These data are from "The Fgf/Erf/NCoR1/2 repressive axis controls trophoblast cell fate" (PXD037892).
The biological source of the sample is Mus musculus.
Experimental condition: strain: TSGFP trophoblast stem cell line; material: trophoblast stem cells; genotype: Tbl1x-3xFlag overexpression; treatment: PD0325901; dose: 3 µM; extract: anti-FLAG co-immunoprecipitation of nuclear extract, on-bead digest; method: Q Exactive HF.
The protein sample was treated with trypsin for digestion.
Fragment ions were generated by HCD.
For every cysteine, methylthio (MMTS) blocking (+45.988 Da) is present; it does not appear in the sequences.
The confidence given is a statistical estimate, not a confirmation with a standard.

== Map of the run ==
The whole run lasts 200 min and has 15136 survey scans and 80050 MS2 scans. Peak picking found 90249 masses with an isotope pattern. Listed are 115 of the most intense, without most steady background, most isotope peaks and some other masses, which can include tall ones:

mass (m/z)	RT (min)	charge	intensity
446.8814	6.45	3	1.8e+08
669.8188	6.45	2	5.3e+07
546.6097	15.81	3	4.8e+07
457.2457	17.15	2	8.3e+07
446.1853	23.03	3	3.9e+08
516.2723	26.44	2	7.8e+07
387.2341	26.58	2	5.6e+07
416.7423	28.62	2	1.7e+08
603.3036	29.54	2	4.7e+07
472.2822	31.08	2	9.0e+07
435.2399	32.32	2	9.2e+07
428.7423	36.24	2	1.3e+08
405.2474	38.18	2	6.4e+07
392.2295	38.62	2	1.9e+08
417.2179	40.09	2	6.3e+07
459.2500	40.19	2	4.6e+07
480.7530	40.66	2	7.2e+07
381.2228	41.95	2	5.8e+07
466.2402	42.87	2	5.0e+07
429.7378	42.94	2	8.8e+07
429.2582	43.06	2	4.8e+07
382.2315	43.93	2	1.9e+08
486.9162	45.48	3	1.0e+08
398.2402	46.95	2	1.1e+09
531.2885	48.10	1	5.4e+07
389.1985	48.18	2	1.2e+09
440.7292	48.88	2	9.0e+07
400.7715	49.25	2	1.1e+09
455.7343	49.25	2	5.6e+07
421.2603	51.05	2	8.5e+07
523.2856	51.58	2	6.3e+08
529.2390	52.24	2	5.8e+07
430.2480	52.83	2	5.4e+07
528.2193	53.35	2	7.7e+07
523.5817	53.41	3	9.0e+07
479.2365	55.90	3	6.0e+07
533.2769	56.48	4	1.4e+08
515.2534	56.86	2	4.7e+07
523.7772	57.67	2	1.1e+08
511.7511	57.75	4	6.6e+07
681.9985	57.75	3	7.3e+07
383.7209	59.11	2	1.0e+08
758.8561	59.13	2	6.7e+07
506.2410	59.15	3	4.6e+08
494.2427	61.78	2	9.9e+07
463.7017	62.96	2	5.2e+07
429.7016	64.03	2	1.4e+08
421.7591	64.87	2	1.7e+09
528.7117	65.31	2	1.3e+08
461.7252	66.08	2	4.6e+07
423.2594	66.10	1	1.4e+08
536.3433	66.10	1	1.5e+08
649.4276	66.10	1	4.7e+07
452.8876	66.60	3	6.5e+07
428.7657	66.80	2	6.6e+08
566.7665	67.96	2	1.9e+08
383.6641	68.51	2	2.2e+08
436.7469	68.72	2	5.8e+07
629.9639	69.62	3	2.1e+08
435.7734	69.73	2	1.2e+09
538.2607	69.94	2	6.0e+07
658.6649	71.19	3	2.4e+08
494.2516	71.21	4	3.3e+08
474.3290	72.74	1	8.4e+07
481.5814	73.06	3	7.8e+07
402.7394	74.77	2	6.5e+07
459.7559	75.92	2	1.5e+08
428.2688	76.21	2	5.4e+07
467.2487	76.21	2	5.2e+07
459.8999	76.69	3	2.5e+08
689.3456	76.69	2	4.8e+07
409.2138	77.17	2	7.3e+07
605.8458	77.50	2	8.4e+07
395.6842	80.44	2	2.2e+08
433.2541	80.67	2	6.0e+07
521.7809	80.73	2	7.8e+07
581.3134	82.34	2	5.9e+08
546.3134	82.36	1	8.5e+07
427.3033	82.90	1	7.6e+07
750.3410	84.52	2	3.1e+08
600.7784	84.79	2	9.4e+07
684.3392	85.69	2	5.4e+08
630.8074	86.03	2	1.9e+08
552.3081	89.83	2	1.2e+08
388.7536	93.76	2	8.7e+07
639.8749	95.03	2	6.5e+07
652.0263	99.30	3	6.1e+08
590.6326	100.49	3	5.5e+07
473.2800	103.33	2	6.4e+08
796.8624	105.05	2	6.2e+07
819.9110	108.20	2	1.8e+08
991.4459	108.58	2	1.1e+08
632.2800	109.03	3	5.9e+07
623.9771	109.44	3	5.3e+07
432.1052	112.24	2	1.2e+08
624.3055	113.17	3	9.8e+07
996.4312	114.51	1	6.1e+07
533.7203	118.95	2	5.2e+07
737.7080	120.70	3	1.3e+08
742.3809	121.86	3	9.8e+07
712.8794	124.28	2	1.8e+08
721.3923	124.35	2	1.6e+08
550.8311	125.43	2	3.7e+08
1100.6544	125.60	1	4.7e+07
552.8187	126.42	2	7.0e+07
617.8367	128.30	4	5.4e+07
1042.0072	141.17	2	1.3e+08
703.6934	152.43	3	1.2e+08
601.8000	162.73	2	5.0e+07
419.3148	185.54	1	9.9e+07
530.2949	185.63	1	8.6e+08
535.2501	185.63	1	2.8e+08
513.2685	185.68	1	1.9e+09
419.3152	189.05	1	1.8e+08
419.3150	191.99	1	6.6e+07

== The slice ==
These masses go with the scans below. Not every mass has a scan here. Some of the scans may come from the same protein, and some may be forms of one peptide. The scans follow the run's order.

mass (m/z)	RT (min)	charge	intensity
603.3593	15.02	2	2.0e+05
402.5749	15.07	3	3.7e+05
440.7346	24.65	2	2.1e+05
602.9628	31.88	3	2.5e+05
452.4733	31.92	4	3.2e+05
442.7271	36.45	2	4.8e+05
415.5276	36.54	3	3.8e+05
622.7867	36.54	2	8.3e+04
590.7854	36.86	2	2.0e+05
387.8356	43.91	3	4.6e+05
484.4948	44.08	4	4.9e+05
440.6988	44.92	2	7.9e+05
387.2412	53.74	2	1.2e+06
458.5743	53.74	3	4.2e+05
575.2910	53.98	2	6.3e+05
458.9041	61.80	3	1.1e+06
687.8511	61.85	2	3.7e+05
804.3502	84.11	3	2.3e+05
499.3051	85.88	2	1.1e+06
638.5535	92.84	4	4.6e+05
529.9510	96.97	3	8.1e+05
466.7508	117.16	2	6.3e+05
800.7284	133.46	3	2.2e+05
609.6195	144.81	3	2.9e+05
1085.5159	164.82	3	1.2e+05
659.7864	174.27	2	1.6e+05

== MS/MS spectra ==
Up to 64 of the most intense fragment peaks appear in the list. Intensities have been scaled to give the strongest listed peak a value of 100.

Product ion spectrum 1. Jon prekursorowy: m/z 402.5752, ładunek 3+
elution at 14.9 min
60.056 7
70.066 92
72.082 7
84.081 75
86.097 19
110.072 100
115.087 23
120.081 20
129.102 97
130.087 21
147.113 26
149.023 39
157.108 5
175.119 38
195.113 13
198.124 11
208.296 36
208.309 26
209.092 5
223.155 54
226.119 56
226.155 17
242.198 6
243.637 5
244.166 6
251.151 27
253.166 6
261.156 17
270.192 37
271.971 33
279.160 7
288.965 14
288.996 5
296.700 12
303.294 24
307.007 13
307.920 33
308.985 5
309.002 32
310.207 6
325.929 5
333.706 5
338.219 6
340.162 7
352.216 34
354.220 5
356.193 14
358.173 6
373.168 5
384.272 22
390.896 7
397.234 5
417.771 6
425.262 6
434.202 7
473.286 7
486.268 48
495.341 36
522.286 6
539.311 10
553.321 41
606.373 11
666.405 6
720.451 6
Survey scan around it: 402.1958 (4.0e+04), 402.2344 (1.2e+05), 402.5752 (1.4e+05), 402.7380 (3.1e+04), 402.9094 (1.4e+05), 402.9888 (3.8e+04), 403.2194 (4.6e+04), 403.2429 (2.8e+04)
Peptide: RLPKPQPQNK
Reliability: confident
Source protein: Ribosomal RNA processing protein 1 homolog A (Rrp1, P56183)
Peak annotations:
* 147.113 = y_1
* 261.156 = y_2
* 195.113 = y_3++
* 486.268 = y_4
* 243.637 = y_4++
* 356.193 = y_6++
* 270.192 = b_2
* 495.341 = b_4
* 296.700 = b_5++
* 720.451 = b_6
* 473.286 = b_8++
* 129.102 = y_1-H2O
* 130.087 = y_1-NH3
* 253.166 = b_2-NH3
* 175.119 = b_3-H2O++
* 352.216 = b_6-NH3++
* 242.198 = a_2
* 340.162 = int PQN
* 70.066 = imm. P
* 84.081 = imm. K-NH3
* 86.097 = imm. L/I

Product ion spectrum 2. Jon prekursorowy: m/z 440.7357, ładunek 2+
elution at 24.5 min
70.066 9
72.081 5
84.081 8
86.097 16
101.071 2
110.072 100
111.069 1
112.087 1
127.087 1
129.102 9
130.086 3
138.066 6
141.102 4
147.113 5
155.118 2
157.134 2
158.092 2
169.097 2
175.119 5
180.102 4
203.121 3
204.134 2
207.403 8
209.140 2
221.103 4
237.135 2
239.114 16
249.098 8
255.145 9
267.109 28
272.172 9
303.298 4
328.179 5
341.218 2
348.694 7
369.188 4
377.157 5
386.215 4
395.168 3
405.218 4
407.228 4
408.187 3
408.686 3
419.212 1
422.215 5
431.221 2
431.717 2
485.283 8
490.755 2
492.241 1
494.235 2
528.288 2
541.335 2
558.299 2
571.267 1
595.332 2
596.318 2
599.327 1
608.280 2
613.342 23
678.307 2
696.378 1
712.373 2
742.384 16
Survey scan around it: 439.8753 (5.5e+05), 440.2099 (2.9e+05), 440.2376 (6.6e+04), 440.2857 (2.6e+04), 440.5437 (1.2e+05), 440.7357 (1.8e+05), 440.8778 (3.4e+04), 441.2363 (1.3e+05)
Peptide: APGPGSAPAR
Reliability: fairly confident
Source protein: Zinc finger protein 219 (Znf219, Q6IQX8)
Peak annotations:
* 175.119 = y_1
* 558.299 = y_6
* 328.179 = y_7++
* 712.373 = y_8
* 405.218 = y_9++
* 169.097 = b_2
* 158.092 = y_1-NH3
* 141.102 = a_2
* 70.066 = imm. P
* 112.087 = imm. R-NH3

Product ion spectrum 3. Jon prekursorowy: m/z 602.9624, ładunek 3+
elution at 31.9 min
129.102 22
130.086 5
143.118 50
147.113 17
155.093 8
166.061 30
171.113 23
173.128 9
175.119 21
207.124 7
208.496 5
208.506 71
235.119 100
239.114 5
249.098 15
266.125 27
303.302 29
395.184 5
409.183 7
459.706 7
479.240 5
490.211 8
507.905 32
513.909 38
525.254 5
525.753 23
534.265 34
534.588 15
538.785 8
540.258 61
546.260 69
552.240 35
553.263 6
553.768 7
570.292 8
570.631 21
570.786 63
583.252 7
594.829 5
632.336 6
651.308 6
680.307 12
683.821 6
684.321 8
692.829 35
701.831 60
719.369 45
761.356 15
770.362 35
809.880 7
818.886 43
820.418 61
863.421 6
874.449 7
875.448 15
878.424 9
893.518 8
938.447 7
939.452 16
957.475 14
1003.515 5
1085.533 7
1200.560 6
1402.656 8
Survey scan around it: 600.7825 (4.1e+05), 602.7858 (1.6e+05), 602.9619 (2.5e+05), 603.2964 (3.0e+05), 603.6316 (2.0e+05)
Peptide: AVPHTTDQHTSTNLER
Reliability: confident
Source protein: KN motif and ankyrin repeat domains 1 (Kank1, E9Q238)
Peak annotations:
* 175.119 = y_1
* 632.336 = y_5
* 719.369 = y_6
* 820.418 = y_7
* 957.475 = y_8
* 479.240 = y_8++
* 1085.533 = y_9
* 1200.560 = y_10
* 651.308 = y_11++
* 1402.656 = y_12
* 701.831 = y_12++
* 770.362 = y_13++
* 513.909 = y_13+++
* 818.886 = y_14++
* 546.260 = y_14+++
* 171.113 = b_2
* 534.265 = y_9-H2O++
* 692.829 = y_12-H2O++
* 761.356 = y_13-H2O++
* 809.880 = y_14-H2O++
* 143.118 = a_2
* 552.240 = int PHTTD

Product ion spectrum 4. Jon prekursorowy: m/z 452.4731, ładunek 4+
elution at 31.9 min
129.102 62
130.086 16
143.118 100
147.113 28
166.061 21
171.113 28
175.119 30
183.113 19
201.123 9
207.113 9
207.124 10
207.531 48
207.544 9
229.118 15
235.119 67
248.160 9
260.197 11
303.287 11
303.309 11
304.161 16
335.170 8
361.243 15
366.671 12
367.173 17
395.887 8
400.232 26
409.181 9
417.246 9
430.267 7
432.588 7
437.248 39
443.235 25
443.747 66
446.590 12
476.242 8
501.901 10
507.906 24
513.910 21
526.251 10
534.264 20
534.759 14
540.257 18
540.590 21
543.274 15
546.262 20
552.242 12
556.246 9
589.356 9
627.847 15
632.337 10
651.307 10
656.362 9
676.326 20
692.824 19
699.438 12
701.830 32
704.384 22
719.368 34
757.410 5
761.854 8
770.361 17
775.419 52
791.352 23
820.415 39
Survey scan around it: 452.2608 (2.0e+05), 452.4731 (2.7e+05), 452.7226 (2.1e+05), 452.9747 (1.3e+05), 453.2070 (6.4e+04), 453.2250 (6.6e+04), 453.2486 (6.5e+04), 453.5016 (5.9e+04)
Same neutral mass as scan 3, in a different charge state and at about the same time. The peaks in common include that scan's y_5, y_6, y_7, y_11++, y_12++, y_13++, y_13+++ and y_14+++.
Peptide: AVPHTTDQHTSTNLER
Reliability: confident
Source protein: KN motif and ankyrin repeat domains 1 (Kank1, E9Q238)
Peak annotations:
* 175.119 = y_1
* 304.161 = y_2
* 417.246 = y_3
* 632.337 = y_5
* 719.368 = y_6
* 820.415 = y_7
* 543.274 = y_9++
* 651.307 = y_11++
* 701.830 = y_12++
* 770.361 = y_13++
* 513.910 = y_13+++
* 546.262 = y_14+++
* 171.113 = b_2
* 534.264 = y_9-H2O++
* 534.759 = y_9-NH3++
* 692.824 = y_12-H2O++
* 761.854 = y_13-NH3++
* 143.118 = a_2
* 367.173 = int QHT
* 552.242 = int PHTTD

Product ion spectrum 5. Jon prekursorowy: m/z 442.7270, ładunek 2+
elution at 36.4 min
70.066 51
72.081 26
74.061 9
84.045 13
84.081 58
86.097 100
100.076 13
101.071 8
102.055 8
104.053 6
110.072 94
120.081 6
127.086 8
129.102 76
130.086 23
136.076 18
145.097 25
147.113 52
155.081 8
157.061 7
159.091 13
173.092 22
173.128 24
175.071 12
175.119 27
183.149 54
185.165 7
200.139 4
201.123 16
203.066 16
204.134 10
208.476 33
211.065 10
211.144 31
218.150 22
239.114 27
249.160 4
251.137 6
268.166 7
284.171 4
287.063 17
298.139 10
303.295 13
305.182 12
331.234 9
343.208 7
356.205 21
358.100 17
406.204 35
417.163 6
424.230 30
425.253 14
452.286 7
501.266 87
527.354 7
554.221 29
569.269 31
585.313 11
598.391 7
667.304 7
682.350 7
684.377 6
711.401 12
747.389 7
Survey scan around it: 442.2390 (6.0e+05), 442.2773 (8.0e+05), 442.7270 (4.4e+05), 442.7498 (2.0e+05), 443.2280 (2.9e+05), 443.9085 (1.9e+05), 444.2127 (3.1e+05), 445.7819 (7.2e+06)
Peptide: HCAPVLAK
Reliability: confident
Source protein: Transcription initiation factor TFIID subunit 6 (Taf6, Q62311)
Peak annotations:
* 147.113 = y_1
* 218.150 = y_2
* 331.234 = y_3
* 527.354 = y_5
* 598.391 = y_6
* 747.389 = y_7
* 287.063 = b_2
* 358.100 = b_3
* 554.221 = b_5
* 667.304 = b_6
* 129.102 = y_1-H2O
* 130.086 = y_1-NH3
* 200.139 = y_2-H2O
* 201.123 = y_2-NH3
* 268.166 = int APV
* 417.163 = int CAPV
* 70.066 = imm. P
* 72.081 = imm. V
* 84.081 = imm. K-NH3
* 86.097 = imm. L/I
* 110.072 = imm. H

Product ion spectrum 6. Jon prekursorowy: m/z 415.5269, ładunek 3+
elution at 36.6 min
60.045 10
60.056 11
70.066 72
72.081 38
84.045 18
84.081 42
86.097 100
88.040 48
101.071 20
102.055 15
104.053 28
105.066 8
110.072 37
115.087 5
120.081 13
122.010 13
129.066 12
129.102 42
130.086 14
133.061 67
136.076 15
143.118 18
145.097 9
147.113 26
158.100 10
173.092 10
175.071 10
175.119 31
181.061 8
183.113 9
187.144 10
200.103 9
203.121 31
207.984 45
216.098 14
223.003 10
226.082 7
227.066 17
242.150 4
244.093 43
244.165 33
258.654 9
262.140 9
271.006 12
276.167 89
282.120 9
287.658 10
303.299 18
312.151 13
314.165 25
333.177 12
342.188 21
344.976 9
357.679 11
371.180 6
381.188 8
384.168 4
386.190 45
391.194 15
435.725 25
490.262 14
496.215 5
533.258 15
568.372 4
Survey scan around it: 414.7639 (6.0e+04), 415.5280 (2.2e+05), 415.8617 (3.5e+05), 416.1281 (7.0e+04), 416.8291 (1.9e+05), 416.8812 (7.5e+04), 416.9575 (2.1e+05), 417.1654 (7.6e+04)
Peptide: DQMVGSHVDTR
Reliability: confident
Source protein: KN motif and ankyrin repeat domains 1 (Kank1, E9Q238)
Peak annotations:
* 175.119 = y_1
* 276.167 = y_2
* 391.194 = y_3
* 490.262 = y_4
* 314.165 = y_5++
* 357.679 = y_6++
* 386.190 = y_7++
* 435.725 = y_8++
* 244.093 = b_2
* 226.082 = b_2-H2O
* 227.066 = b_2-NH3
* 88.040 = a_1
* 216.098 = a_2
* 282.120 = int GSH
* 381.188 = int VGSH
* 60.045 = imm. S
* 72.081 = imm. V
* 84.045 = imm. Q-NH3
* 101.071 = imm. Q
* 104.053 = imm. M
* 110.072 = imm. H

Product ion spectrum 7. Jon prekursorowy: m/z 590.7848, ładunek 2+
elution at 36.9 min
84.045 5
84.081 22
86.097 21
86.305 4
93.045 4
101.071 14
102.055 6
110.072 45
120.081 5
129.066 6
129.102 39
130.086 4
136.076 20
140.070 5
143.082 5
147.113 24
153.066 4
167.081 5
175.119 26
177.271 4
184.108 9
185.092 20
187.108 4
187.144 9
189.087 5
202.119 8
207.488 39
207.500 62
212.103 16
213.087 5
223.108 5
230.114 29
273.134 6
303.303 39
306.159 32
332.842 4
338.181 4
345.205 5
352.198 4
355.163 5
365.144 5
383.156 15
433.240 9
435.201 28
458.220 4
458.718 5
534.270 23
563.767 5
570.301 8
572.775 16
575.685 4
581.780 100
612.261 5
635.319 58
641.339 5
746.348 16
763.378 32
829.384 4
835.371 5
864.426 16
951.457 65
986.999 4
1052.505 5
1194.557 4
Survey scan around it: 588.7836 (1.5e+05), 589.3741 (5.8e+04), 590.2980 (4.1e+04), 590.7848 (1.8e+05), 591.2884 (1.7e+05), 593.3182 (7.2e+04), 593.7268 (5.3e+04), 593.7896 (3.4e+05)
Peptide: QTSTQTVEMR
Reliability: confident
Source protein: KN motif and ankyrin repeat domains 1 (Kank1, E9Q238)
Peak annotations:
* 175.119 = y_1
* 306.159 = y_2
* 435.201 = y_3
* 534.270 = y_4
* 635.319 = y_5
* 763.378 = y_6
* 864.426 = y_7
* 951.457 = y_8
* 1052.505 = y_9
* 230.114 = b_2
* 746.348 = y_6-NH3
* 212.103 = b_2-H2O
* 213.087 = b_2-NH3
* 101.071 = a_1
* 202.119 = a_2
* 581.780 = p-H2O++
* 189.087 = int TS
* 84.045 = imm. E-H2O
* 102.055 = imm. E

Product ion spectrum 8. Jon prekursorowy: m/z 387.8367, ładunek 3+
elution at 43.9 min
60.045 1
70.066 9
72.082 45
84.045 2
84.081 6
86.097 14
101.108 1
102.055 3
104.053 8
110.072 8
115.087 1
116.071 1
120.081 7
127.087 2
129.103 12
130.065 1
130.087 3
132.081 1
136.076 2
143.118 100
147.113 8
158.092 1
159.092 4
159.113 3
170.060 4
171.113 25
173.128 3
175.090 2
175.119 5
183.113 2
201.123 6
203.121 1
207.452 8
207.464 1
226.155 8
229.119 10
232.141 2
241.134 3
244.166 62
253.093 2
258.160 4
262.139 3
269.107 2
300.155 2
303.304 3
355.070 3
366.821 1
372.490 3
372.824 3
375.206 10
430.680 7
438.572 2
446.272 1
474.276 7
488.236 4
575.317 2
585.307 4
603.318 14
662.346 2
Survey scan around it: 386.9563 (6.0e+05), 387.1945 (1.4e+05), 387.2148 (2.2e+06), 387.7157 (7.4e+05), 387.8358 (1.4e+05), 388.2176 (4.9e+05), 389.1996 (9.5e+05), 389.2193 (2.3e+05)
Peptide: VAMHDQCVGR
Reliability: fairly confident
Source protein: KN motif and ankyrin repeat domains 1 (Kank1, E9Q238)
Peak annotations:
* 175.119 = y_1
* 232.141 = y_2
* 430.680 = y_7++
* 171.113 = b_2
* 158.092 = y_1-NH3
* 143.118 = a_2
* 253.093 = int HD
* 269.107 = int MH
* 72.082 = imm. V
* 84.045 = imm. Q-NH3
* 104.053 = imm. M
* 110.072 = imm. H

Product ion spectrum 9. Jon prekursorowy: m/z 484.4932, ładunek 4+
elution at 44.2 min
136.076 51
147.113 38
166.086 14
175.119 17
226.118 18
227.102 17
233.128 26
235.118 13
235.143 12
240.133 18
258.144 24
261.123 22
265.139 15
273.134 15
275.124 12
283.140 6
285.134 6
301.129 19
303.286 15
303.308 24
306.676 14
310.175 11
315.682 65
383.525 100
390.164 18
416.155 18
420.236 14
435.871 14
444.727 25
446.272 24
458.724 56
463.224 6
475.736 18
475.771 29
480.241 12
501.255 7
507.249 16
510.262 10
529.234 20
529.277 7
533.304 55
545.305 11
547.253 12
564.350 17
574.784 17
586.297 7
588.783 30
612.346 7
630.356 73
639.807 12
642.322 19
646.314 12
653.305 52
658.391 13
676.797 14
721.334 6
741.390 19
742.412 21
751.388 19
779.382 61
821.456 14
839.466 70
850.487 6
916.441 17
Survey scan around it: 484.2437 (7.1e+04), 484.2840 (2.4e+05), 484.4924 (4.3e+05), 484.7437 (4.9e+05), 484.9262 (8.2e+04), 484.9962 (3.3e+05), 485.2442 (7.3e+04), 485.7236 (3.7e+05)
Peptide: HYDLLHHPYEPSGNKK
Reliability: confident
Source protein: Cell division cycle 5-like protein (Cdc5l, Q6A068)
Peak annotations:
* 147.113 = y_1
* 446.272 = y_4
* 533.304 = y_5
* 630.356 = y_6
* 315.682 = y_6++
* 510.262 = y_9++
* 301.129 = b_2
* 416.155 = b_3
* 529.234 = b_4
* 642.322 = b_5
* 779.382 = b_6
* 916.441 = b_7
* 458.724 = b_7++
* 507.249 = b_8++
* 588.783 = b_9++
* 653.305 = b_10++
* 435.871 = b_10+++
* 612.346 = y_6-H2O
* 306.676 = y_6-H2O++
* 741.390 = y_7-H2O
* 501.255 = y_9-H2O++
* 273.134 = a_2
* 751.388 = a_6
* 480.241 = p-NH3++++
* 227.102 = int EP
* 233.128 = int PY-CO
* 235.118 = int HP
* 261.123 = int PY
* 275.124 = int HH
* 390.164 = int PYE
* 136.076 = imm. Y

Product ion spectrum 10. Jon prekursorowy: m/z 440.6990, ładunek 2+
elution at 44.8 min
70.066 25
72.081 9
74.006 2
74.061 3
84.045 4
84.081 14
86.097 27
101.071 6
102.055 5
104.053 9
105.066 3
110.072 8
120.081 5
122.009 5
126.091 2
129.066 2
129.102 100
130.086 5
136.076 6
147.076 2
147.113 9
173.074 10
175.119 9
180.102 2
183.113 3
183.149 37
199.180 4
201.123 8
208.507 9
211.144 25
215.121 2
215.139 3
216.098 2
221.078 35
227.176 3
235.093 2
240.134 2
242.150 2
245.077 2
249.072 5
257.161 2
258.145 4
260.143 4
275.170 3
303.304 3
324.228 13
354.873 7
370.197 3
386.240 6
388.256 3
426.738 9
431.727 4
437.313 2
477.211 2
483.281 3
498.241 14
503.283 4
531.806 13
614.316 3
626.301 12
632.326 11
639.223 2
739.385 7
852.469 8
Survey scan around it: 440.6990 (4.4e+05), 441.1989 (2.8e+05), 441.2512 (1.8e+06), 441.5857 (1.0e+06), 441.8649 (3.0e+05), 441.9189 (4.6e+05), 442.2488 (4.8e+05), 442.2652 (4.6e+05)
Peptide: CVEDIQK
Reliability: confident
Source protein: Lymphocyte-specific helicase (Hells, Q60848) (or a close relative)
Peak annotations:
* 147.113 = y_1
* 275.170 = y_2
* 388.256 = y_3
* 503.283 = y_4
* 632.326 = y_5
* 249.072 = b_2
* 129.102 = y_1-H2O
* 130.086 = y_1-NH3
* 257.161 = y_2-H2O
* 258.145 = y_2-NH3
* 614.316 = y_5-H2O
* 122.009 = a_1
* 221.078 = a_2
* 72.081 = imm. V
* 84.045 = imm. E-H2O
* 84.081 = imm. K-NH3
* 86.097 = imm. L/I
* 101.071 = imm. Q
* 102.055 = imm. E
Probable co-eluting peptide: MKPILLQGHER (3+), giving y_1 175.119, b_2 260.143, y_4 498.241, y_5 626.301, y_6 739.385, y_7 852.469

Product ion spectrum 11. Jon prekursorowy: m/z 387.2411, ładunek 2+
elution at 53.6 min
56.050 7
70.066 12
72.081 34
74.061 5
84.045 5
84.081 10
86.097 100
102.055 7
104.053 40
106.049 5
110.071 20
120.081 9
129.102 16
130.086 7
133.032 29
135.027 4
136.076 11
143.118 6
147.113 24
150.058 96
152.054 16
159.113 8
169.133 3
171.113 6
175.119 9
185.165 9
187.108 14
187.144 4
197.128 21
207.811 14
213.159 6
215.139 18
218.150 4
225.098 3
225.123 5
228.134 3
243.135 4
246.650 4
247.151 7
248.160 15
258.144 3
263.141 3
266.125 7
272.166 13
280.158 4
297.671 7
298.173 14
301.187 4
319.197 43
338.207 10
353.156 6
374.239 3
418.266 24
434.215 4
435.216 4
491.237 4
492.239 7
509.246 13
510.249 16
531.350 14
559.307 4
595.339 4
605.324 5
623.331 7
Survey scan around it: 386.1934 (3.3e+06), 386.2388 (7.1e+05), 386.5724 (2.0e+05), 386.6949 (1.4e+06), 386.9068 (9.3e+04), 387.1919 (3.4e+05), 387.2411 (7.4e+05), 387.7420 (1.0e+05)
Peptide: ELLVATK
Reliability: confident
Source protein: Menin (Men1, O88559)
Peak annotations:
* 147.113 = y_1
* 248.160 = y_2
* 319.197 = y_3
* 418.266 = y_4
* 531.350 = y_5
* 243.135 = b_2
* 129.102 = y_1-H2O
* 130.086 = y_1-NH3
* 301.187 = y_3-H2O
* 225.123 = b_2-H2O
* 338.207 = b_3-H2O
* 102.055 = a_1
* 215.139 = a_2
* 72.081 = imm. V
* 74.061 = imm. T
* 84.045 = imm. E-H2O
* 84.081 = imm. K-NH3
* 86.097 = imm. L/I

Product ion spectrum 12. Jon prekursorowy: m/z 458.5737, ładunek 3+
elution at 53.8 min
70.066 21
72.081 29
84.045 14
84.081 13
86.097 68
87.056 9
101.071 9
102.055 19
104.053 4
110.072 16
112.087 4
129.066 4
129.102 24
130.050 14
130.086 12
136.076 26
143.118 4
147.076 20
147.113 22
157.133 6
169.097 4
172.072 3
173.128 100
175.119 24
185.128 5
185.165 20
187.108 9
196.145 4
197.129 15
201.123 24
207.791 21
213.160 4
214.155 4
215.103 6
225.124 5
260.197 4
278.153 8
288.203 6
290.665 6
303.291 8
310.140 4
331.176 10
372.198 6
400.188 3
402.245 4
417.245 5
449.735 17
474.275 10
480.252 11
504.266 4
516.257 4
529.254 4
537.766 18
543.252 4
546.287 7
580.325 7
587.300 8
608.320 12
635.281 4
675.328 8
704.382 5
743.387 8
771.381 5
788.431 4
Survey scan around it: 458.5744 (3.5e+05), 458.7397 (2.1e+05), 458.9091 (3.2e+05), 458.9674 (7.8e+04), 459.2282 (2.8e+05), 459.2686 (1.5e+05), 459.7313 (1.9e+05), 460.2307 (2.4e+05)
Peptide: SLVDGNGEKPVMK
Reliability: confident
Source protein: Lymphocyte-specific helicase (Hells, Q60848)
Peak annotations:
* 147.113 = y_1
* 278.153 = y_2
* 474.275 = y_4
* 788.431 = y_7
* 480.252 = y_9++
* 537.766 = y_10++
* 587.300 = y_11++
* 201.123 = b_2
* 129.102 = y_1-H2O
* 130.086 = y_1-NH3
* 529.254 = y_10-NH3++
* 173.128 = a_2
* 172.072 = int GN
* 185.165 = int LV-CO
* 187.108 = int VD-CO
* 197.129 = int PV
* 213.160 = int LV
* 215.103 = int VD
* 70.066 = imm. P
* 72.081 = imm. V
* 84.045 = imm. E-H2O
* 84.081 = imm. K-NH3
* 86.097 = imm. L/I
* 87.056 = imm. N
* 102.055 = imm. E
* 104.053 = imm. M

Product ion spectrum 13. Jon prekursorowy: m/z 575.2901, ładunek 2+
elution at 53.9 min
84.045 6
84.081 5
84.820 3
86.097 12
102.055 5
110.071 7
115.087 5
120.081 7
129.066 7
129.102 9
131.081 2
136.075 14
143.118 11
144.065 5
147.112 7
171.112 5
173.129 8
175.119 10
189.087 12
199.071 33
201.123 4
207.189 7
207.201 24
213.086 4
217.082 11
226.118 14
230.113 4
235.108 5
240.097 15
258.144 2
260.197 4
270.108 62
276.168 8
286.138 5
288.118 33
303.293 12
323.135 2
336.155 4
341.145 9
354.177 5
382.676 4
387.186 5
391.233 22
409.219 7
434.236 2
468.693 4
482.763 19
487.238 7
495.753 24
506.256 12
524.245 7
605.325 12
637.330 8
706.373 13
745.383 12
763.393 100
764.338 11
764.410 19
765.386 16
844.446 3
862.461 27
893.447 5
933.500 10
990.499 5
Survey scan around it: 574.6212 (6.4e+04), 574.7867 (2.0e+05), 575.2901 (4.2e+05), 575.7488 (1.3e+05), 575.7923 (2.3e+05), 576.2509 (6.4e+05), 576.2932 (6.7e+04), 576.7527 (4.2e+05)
Peptide: DTAVGTVTETR
Reliability: confident
Source protein: KN motif and ankyrin repeat domains 1 (Kank1, E9Q238)
Peak annotations:
* 175.119 = y_1
* 276.168 = y_2
* 506.256 = y_4
* 605.325 = y_5
* 706.373 = y_6
* 763.393 = y_7
* 862.461 = y_8
* 933.500 = y_9
* 217.082 = b_2
* 288.118 = b_3
* 387.186 = b_4
* 844.446 = y_8-H2O
* 199.071 = b_2-H2O
* 270.108 = b_3-H2O
* 189.087 = a_2
* 143.118 = int AV-CO
* 171.112 = int AV
* 173.129 = int TV-CO
* 201.123 = int TV
* 258.144 = int VGT
* 84.045 = imm. E-H2O
* 102.055 = imm. E

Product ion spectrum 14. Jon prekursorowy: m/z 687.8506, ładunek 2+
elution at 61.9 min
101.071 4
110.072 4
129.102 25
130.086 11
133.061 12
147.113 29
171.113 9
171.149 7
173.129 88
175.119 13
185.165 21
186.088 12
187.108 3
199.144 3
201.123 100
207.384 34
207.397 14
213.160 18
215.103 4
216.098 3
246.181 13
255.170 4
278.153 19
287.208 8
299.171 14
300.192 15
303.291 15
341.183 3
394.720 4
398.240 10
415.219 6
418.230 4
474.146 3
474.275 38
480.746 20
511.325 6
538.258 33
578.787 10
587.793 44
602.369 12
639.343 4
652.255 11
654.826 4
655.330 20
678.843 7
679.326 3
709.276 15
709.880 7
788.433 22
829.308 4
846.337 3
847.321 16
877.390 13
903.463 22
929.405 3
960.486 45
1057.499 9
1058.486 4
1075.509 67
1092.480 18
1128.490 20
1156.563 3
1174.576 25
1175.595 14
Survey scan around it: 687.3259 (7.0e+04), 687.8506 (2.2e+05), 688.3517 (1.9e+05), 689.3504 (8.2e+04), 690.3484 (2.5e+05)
Relative to scan 12, this peptide measures about 0.99 Da heavier. Recurring here: that scan's b_2, y_1, y_2, y_4 and y_7. Moved by the same mass, divided by the ion's charge: scan 12's y_9++ to 480.746, y_10++ to 538.258, y_11++ to 587.793.
Peptide: SLVDGN(+0.98)GEKPVMK
Reliability: confident
Source protein: Lymphocyte-specific helicase (Hells, Q60848)
Peak annotations:
* 147.113 = y_1
* 278.153 = y_2
* 474.275 = y_4
* 602.369 = y_5
* 788.433 = y_7
* 394.720 = y_7++
* 903.463 = y_8
* 960.486 = y_9
* 480.746 = y_9++
* 1075.509 = y_10
* 538.258 = y_10++
* 1174.576 = y_11
* 587.793 = y_11++
* 201.123 = b_2
* 300.192 = b_3
* 415.219 = b_4
* 129.102 = y_1-H2O
* 130.086 = y_1-NH3
* 1057.499 = y_10-H2O
* 1058.486 = y_10-NH3
* 1156.563 = y_11-H2O
* 578.787 = y_11-H2O++
* 173.129 = a_2
* 678.843 = p-H2O++
* 185.165 = int LV-CO
* 187.108 = int VD-CO
* 213.160 = int LV
* 215.103 = int VD

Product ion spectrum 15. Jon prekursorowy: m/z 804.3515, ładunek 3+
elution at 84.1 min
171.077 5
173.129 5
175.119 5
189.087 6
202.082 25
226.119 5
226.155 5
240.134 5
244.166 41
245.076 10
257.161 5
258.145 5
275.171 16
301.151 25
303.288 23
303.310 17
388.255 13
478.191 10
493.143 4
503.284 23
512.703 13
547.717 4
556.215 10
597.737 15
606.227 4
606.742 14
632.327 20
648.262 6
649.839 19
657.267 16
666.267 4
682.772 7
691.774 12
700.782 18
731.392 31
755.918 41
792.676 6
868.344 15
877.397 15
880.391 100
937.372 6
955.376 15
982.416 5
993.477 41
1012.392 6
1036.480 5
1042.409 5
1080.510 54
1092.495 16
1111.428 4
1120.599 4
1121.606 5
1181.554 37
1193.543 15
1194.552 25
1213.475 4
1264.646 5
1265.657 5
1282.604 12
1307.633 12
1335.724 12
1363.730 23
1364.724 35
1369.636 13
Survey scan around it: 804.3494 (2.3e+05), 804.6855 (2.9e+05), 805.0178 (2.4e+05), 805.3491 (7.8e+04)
Compared with scan 10, this peptide measures about 1530.65 Da heavier. Recurring here: that scan's y_2, y_3, y_4 and y_5.
Peptide: HKDNEDESSSTTSLCVEDIQK
Reliability: confident
Source protein: Lymphocyte-specific helicase (Hells, Q60848)
Peak annotations:
* 275.171 = y_2
* 388.255 = y_3
* 503.284 = y_4
* 632.327 = y_5
* 731.392 = y_6
* 880.391 = y_7
* 993.477 = y_8
* 1080.510 = y_9
* 1181.554 = y_10
* 1282.604 = y_11
* 1369.636 = y_12
* 868.344 = b_7
* 955.376 = b_8
* 478.191 = b_8++
* 1042.409 = b_9
* 666.267 = b_12++
* 1012.392 = b_18++
* 257.161 = y_2-H2O
* 258.145 = y_2-NH3
* 937.372 = b_8-H2O
* 512.703 = b_9-H2O++
* 1111.428 = b_10-H2O
* 556.215 = b_10-H2O++
* 606.742 = b_11-H2O++
* 657.267 = b_12-H2O++
* 700.782 = b_13-H2O++
* 171.077 = int ST-H2O
* 189.087 = int ST
* 245.076 = int ED
* 493.143 = int CVED

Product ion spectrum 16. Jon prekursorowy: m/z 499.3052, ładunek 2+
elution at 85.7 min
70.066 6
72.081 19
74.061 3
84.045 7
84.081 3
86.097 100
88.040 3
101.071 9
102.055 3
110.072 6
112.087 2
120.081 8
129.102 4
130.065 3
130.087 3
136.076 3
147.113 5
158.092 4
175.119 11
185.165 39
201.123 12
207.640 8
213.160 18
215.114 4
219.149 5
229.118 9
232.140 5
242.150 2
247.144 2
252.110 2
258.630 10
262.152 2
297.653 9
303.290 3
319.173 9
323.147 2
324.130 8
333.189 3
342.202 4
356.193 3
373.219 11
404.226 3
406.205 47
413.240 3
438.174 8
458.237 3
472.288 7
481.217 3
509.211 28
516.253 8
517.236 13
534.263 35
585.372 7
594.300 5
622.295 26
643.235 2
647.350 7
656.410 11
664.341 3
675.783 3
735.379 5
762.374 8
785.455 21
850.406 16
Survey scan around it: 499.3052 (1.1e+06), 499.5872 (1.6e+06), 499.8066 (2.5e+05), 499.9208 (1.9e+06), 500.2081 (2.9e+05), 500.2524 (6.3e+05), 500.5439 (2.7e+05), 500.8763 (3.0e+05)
Peptide: LVEALVPTR
Reliability: confident
Source protein: KN motif and ankyrin repeat domains 1 (Kank1, E9Q238)
Peak annotations:
* 175.119 = y_1
* 373.219 = y_3
* 472.288 = y_4
* 585.372 = y_5
* 656.410 = y_6
* 785.455 = y_7
* 213.160 = b_2
* 342.202 = b_3
* 413.240 = b_4
* 158.092 = y_1-NH3
* 356.193 = y_3-NH3
* 185.165 = a_2
* 201.123 = int VE-CO
* 229.118 = int VE
* 70.066 = imm. P
* 72.081 = imm. V
* 74.061 = imm. T
* 84.045 = imm. E-H2O
* 86.097 = imm. L/I
* 102.055 = imm. E
* 112.087 = imm. R-NH3

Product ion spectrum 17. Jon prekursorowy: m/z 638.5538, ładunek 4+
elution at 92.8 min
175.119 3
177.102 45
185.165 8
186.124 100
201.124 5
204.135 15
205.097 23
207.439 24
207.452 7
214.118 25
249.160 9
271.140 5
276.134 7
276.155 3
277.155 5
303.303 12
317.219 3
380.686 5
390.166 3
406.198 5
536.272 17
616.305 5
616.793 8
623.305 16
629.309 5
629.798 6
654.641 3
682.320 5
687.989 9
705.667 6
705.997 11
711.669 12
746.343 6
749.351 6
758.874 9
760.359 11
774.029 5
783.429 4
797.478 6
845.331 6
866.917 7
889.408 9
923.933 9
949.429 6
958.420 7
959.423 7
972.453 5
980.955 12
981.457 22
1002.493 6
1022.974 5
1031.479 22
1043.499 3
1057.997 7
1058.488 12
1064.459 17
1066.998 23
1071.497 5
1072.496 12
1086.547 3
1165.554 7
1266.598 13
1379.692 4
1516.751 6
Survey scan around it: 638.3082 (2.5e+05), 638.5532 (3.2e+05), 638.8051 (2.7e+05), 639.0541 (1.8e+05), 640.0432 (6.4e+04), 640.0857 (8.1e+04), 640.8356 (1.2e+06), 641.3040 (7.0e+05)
Peptide: NVGFATNNSEHITYLEHSPYEK selected as M+1
Reliability: fairly confident
Source protein: Cell division cycle 5-like protein (Cdc5l, Q6A068)
Peak annotations:
* 276.155 = y_2
* 536.272 = y_4
* 623.305 = y_5
* 760.359 = y_6
* 380.686 = y_6++
* 889.408 = y_7
* 1002.493 = y_8
* 1165.554 = y_9
* 1266.598 = y_10
* 1379.692 = y_11
* 1516.751 = y_12
* 758.874 = y_12++
* 866.917 = y_14++
* 923.933 = y_15++
* 980.955 = y_16++
* 1031.479 = y_17++
* 687.989 = y_17+++
* 1066.998 = y_18++
* 711.669 = y_18+++
* 214.118 = b_2
* 271.140 = b_3
* 972.453 = y_16-NH3++
* 1022.974 = y_17-NH3++
* 1057.997 = y_18-H2O++
* 1058.488 = y_18-NH3++
* 186.124 = a_2
* 177.102 = int GF-CO
* 205.097 = int GF
* 249.160 = int YL-CO
* 276.134 = int GFA
* 277.155 = int YL
* 390.166 = int PYE
* 406.198 = int YLE
* 981.457 = y_16++ isotope

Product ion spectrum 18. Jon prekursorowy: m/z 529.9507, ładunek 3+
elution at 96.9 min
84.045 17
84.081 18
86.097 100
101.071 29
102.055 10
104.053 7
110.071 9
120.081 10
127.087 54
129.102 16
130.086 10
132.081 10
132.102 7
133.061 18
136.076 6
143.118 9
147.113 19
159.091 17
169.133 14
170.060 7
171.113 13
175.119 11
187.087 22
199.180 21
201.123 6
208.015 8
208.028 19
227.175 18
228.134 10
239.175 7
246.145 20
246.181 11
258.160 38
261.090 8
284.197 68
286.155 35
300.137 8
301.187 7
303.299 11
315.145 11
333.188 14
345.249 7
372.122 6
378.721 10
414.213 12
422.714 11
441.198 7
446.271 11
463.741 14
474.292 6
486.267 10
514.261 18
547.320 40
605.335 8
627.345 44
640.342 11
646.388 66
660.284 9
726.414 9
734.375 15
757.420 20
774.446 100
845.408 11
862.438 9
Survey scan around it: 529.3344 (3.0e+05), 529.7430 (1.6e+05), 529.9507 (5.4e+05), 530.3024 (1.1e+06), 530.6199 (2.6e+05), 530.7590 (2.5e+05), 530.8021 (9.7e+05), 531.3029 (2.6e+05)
Peptide: KAQDALVQEMEVVK
Reliability: confident
Source protein: Cell division cycle 5-like protein (Cdc5l, Q6A068)
Peak annotations:
* 147.113 = y_1
* 246.181 = y_2
* 345.249 = y_3
* 474.292 = y_4
* 605.335 = y_5
* 734.375 = y_6
* 862.438 = y_7
* 514.261 = b_5
* 627.345 = b_6
* 726.414 = b_7
* 129.102 = y_1-H2O
* 130.086 = y_1-NH3
* 845.408 = y_7-NH3
* 422.714 = y_7-H2O++
* 486.267 = a_5
* 284.197 = int ALV
* 84.045 = imm. E-H2O
* 84.081 = imm. K-NH3
* 86.097 = imm. L/I
* 101.071 = imm. Q
* 102.055 = imm. E
* 104.053 = imm. M

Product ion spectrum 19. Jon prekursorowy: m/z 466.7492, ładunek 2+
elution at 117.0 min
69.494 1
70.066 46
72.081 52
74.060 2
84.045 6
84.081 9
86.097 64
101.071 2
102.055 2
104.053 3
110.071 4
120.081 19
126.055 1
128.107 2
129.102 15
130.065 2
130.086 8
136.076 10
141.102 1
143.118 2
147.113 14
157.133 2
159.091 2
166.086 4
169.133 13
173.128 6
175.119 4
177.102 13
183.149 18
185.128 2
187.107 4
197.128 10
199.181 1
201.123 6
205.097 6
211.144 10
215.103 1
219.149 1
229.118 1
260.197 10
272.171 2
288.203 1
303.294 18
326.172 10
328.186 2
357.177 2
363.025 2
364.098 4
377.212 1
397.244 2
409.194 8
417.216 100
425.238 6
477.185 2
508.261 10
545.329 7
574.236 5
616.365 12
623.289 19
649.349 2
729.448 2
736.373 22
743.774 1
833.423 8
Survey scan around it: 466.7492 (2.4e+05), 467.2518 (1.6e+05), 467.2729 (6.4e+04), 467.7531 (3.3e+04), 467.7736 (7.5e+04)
Peptide: VPLDVCLK
Reliability: confident
Source protein: Transcription initiation factor TFIID subunit 6 (Taf6, Q62311)
Peak annotations:
* 147.113 = y_1
* 260.197 = y_2
* 409.194 = y_3
* 508.261 = y_4
* 623.289 = y_5
* 736.373 = y_6
* 833.423 = y_7
* 417.216 = y_7++
* 197.128 = b_2
* 425.238 = b_4
* 129.102 = y_1-H2O
* 130.086 = y_1-NH3
* 169.133 = a_2
* 397.244 = a_4
* 183.149 = int PL-CO
* 187.107 = int DV-CO
* 201.123 = int LD-CO
* 211.144 = int PL
* 215.103 = int DV
* 229.118 = int LD
* 326.172 = int PLD
* 328.186 = int LDV
* 364.098 = int DVC
* 477.185 = int LDVC
* 574.236 = int PLDVC
* 70.066 = imm. P
* 72.081 = imm. V
* 84.081 = imm. K-NH3
* 86.097 = imm. L/I

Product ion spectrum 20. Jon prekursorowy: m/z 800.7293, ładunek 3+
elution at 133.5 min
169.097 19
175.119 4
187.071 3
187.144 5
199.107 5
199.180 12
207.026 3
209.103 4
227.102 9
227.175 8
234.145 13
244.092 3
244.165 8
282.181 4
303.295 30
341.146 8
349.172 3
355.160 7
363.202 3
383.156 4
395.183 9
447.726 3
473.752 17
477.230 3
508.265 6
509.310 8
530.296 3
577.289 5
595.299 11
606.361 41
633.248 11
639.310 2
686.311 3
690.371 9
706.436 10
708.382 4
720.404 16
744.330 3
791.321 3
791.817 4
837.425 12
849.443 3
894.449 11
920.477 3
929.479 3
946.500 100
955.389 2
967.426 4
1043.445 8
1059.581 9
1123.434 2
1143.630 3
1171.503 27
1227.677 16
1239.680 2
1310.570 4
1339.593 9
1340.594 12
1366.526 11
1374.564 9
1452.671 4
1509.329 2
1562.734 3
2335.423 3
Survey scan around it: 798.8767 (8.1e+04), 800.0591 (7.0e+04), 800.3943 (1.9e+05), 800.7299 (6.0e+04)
Peptide: AHWLSIEGCQPAIPENPPPAPK selected as M+2
Reliability: confident
Source protein: Transcription initiation factor TFIID subunit 6 (Taf6, Q62311)
Peak annotations:
* 244.165 = y_2
* 509.310 = y_5
* 606.361 = y_6
* 720.404 = y_7
* 849.443 = y_8
* 946.500 = y_9
* 473.752 = y_9++
* 1059.581 = y_10
* 530.296 = y_10++
* 1227.677 = y_12
* 209.103 = b_2
* 395.183 = b_3
* 508.265 = b_4
* 595.299 = b_5
* 708.382 = b_6
* 837.425 = b_7
* 894.449 = b_8
* 447.726 = b_8++
* 1043.445 = b_9
* 1171.503 = b_10
* 1339.593 = b_12
* 1452.671 = b_13
* 929.479 = y_9-NH3
* 577.289 = b_5-H2O
* 690.371 = b_6-H2O
* 169.097 = int PA
* 187.071 = int EG
* 199.107 = int PE-CO
* 207.026 = int GC
* 227.102 = int PE
* 244.092 = int EN
* 282.181 = int PAI
* 341.146 = int PEN
* 363.202 = int PPPA
* 1340.594 = b_12 isotope

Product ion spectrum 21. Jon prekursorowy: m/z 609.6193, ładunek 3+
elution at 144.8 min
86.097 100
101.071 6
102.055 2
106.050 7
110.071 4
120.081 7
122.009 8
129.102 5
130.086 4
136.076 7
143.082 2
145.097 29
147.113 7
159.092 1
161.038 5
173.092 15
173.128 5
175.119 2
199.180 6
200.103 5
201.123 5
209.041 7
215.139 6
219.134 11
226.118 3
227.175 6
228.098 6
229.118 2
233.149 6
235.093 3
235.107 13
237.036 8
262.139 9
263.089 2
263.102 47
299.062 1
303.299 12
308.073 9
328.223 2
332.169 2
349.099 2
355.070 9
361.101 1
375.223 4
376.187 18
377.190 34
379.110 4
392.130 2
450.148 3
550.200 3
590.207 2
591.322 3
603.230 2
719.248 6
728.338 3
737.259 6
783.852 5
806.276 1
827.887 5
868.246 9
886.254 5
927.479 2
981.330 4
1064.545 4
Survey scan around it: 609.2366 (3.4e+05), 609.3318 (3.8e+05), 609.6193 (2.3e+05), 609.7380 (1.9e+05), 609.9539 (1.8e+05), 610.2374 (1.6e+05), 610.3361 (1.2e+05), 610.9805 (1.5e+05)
Peptide: TAAQCLEHYEFLLDK
Reliability: confident
Source protein: Cell division cycle 5-like protein (Cdc5l, Q6A068)
Peak annotations:
* 147.113 = y_1
* 262.139 = y_2
* 375.223 = y_3
* 927.479 = y_7
* 1064.545 = y_8
* 728.338 = y_11++
* 827.887 = y_13++
* 173.092 = b_2
* 129.102 = y_1-H2O
* 130.086 = y_1-NH3
* 783.852 = y_12-NH3++
* 226.118 = b_3-H2O
* 145.097 = a_2
* 349.099 = int AQC
* 392.130 = int CLE
* 86.097 = imm. L/I
* 101.071 = imm. Q
* 102.055 = imm. E
* 110.071 = imm. H
* 120.081 = imm. F
* 136.076 = imm. Y

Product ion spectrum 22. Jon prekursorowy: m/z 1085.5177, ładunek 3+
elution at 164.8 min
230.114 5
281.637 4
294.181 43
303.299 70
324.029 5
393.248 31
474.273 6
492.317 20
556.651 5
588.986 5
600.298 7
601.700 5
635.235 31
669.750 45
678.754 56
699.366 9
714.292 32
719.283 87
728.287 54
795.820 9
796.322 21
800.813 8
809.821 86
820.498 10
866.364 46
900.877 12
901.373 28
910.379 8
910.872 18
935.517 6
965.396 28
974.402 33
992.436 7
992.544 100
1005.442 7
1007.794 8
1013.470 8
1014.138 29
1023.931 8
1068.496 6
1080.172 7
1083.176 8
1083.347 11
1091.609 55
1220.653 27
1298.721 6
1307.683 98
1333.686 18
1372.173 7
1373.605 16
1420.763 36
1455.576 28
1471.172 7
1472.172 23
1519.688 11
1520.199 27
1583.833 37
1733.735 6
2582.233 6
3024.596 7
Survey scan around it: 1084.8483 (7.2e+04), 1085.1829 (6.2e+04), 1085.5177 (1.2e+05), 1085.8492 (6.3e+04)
Peptide: LTPPVQEEMGHCDSVYLSEVGDTQVVVFK selected as M+2
Reliability: leaning
Could also be: LTPPVQ(+0.98)EEMGHCDSVYLSEVGDTQVVVFK selected as M+1, doubtful
Source protein: T-complex protein 1 subunit theta (Cct8, P42932)
Peak annotations, assuming the first:
* 294.181 = y_2
* 393.248 = y_3
* 492.317 = y_4
* 820.498 = y_7
* 935.517 = y_8
* 992.544 = y_9
* 1091.609 = y_10
* 1220.653 = y_11
* 1307.683 = y_12
* 1420.763 = y_13
* 1583.833 = y_14
* 1471.172 = y_26++
* 1519.688 = y_27++
* 1013.470 = y_27+++
* 1520.199 = y_27++ isotope

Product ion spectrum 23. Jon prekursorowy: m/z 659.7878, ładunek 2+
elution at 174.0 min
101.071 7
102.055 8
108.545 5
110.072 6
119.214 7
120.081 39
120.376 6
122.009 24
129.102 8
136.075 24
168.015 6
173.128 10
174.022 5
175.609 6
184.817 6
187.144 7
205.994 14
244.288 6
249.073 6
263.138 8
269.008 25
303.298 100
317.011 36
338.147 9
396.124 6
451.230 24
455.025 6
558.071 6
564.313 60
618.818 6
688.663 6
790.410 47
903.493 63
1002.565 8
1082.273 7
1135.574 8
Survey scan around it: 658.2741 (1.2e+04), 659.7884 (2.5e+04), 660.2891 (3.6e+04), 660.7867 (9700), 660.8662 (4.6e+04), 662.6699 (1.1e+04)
Peptide: AHEILPELVCC
Reliability: confident
Source protein: T-complex protein 1 subunit theta (Cct8, P42932)
Peak annotations:
* 168.015 = y_1
* 317.011 = y_2
* 338.147 = b_3
* 451.230 = b_4
* 564.313 = b_5
* 790.410 = b_7
* 903.493 = b_8
* 1002.565 = b_9
* 249.073 = int VC
* 102.055 = imm. E
* 110.072 = imm. H

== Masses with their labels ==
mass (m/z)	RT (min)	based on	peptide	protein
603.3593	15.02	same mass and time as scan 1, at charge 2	RLPKPQPQNK	Rrp1
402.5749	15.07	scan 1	RLPKPQPQNK	Rrp1
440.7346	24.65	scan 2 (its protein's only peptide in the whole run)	APGPGSAPAR	Znf219 (rests on one peptide)
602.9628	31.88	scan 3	AVPHTTDQHTSTNLER	Kank1
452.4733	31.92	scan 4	AVPHTTDQHTSTNLER	Kank1
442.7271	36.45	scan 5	HCAPVLAK	Taf6
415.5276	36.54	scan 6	DQMVGSHVDTR	Kank1
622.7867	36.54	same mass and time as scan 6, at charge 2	DQMVGSHVDTR	Kank1
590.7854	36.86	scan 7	QTSTQTVEMR	Kank1
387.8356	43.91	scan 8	VAMHDQCVGR	Kank1
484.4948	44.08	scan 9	HYDLLHHPYEPSGNKK	Cdc5l
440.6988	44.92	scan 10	CVEDIQK	Hells (or a close relative)
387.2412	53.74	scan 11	ELLVATK	Men1
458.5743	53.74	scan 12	SLVDGNGEKPVMK	Hells
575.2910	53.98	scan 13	DTAVGTVTETR	Kank1
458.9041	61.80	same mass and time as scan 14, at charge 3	SLVDGN(+0.98)GEKPVMK	Hells
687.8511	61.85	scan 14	SLVDGN(+0.98)GEKPVMK	Hells
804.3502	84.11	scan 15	HKDNEDESSSTTSLCVEDIQK	Hells
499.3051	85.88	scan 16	LVEALVPTR	Kank1
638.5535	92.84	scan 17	NVGFATNNSEHITYLEHSPYEK selected as M+1	Cdc5l
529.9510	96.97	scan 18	KAQDALVQEMEVVK	Cdc5l
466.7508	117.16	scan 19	VPLDVCLK	Taf6
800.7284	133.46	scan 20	AHWLSIEGCQPAIPENPPPAPK selected as M+2	Taf6
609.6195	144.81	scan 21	TAAQCLEHYEFLLDK	Cdc5l
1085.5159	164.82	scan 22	LTPPVQEEMGHCDSVYLSEVGDTQVVVFK selected as M+2 (uncertain)	Cct8
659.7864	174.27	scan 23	AHEILPELVCC	Cct8

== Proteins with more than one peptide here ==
- Scans 3, 4, 6, 7, 8, 13 and 16: 6 peptides of KN motif and ankyrin repeat domains 1 (Kank1, E9Q238). These scans cover residues 429-439, 520-539, 580-589, 669-684 and 711-720 of its 1360 residues.
- Scans 5, 19 and 20: 3 peptides of Transcription initiation factor TFIID subunit 6 (Taf6, Q62311). These scans cover residues 125-154 and 430-437 of its 678 residues.
- Scans 9, 17, 18 and 21: 4 peptides of Cell division cycle 5-like protein (Cdc5l, Q6A068). These scans cover residues 92-106, 584-599, 602-623 and 631-644 of its 802 residues.
- Scans 10, 12, 14 and 15: 3 peptides of Lymphocyte-specific helicase (Hells, Q60848). These scans cover residues 98-110 and 138-158 of its 821 residues. 1 of the peptides could also come from a close relative.
- Scans 22 and 23: 2 peptides of T-complex protein 1 subunit theta (Cct8, P42932). These scans cover residues 139-149 and 336-364 of its 548 residues.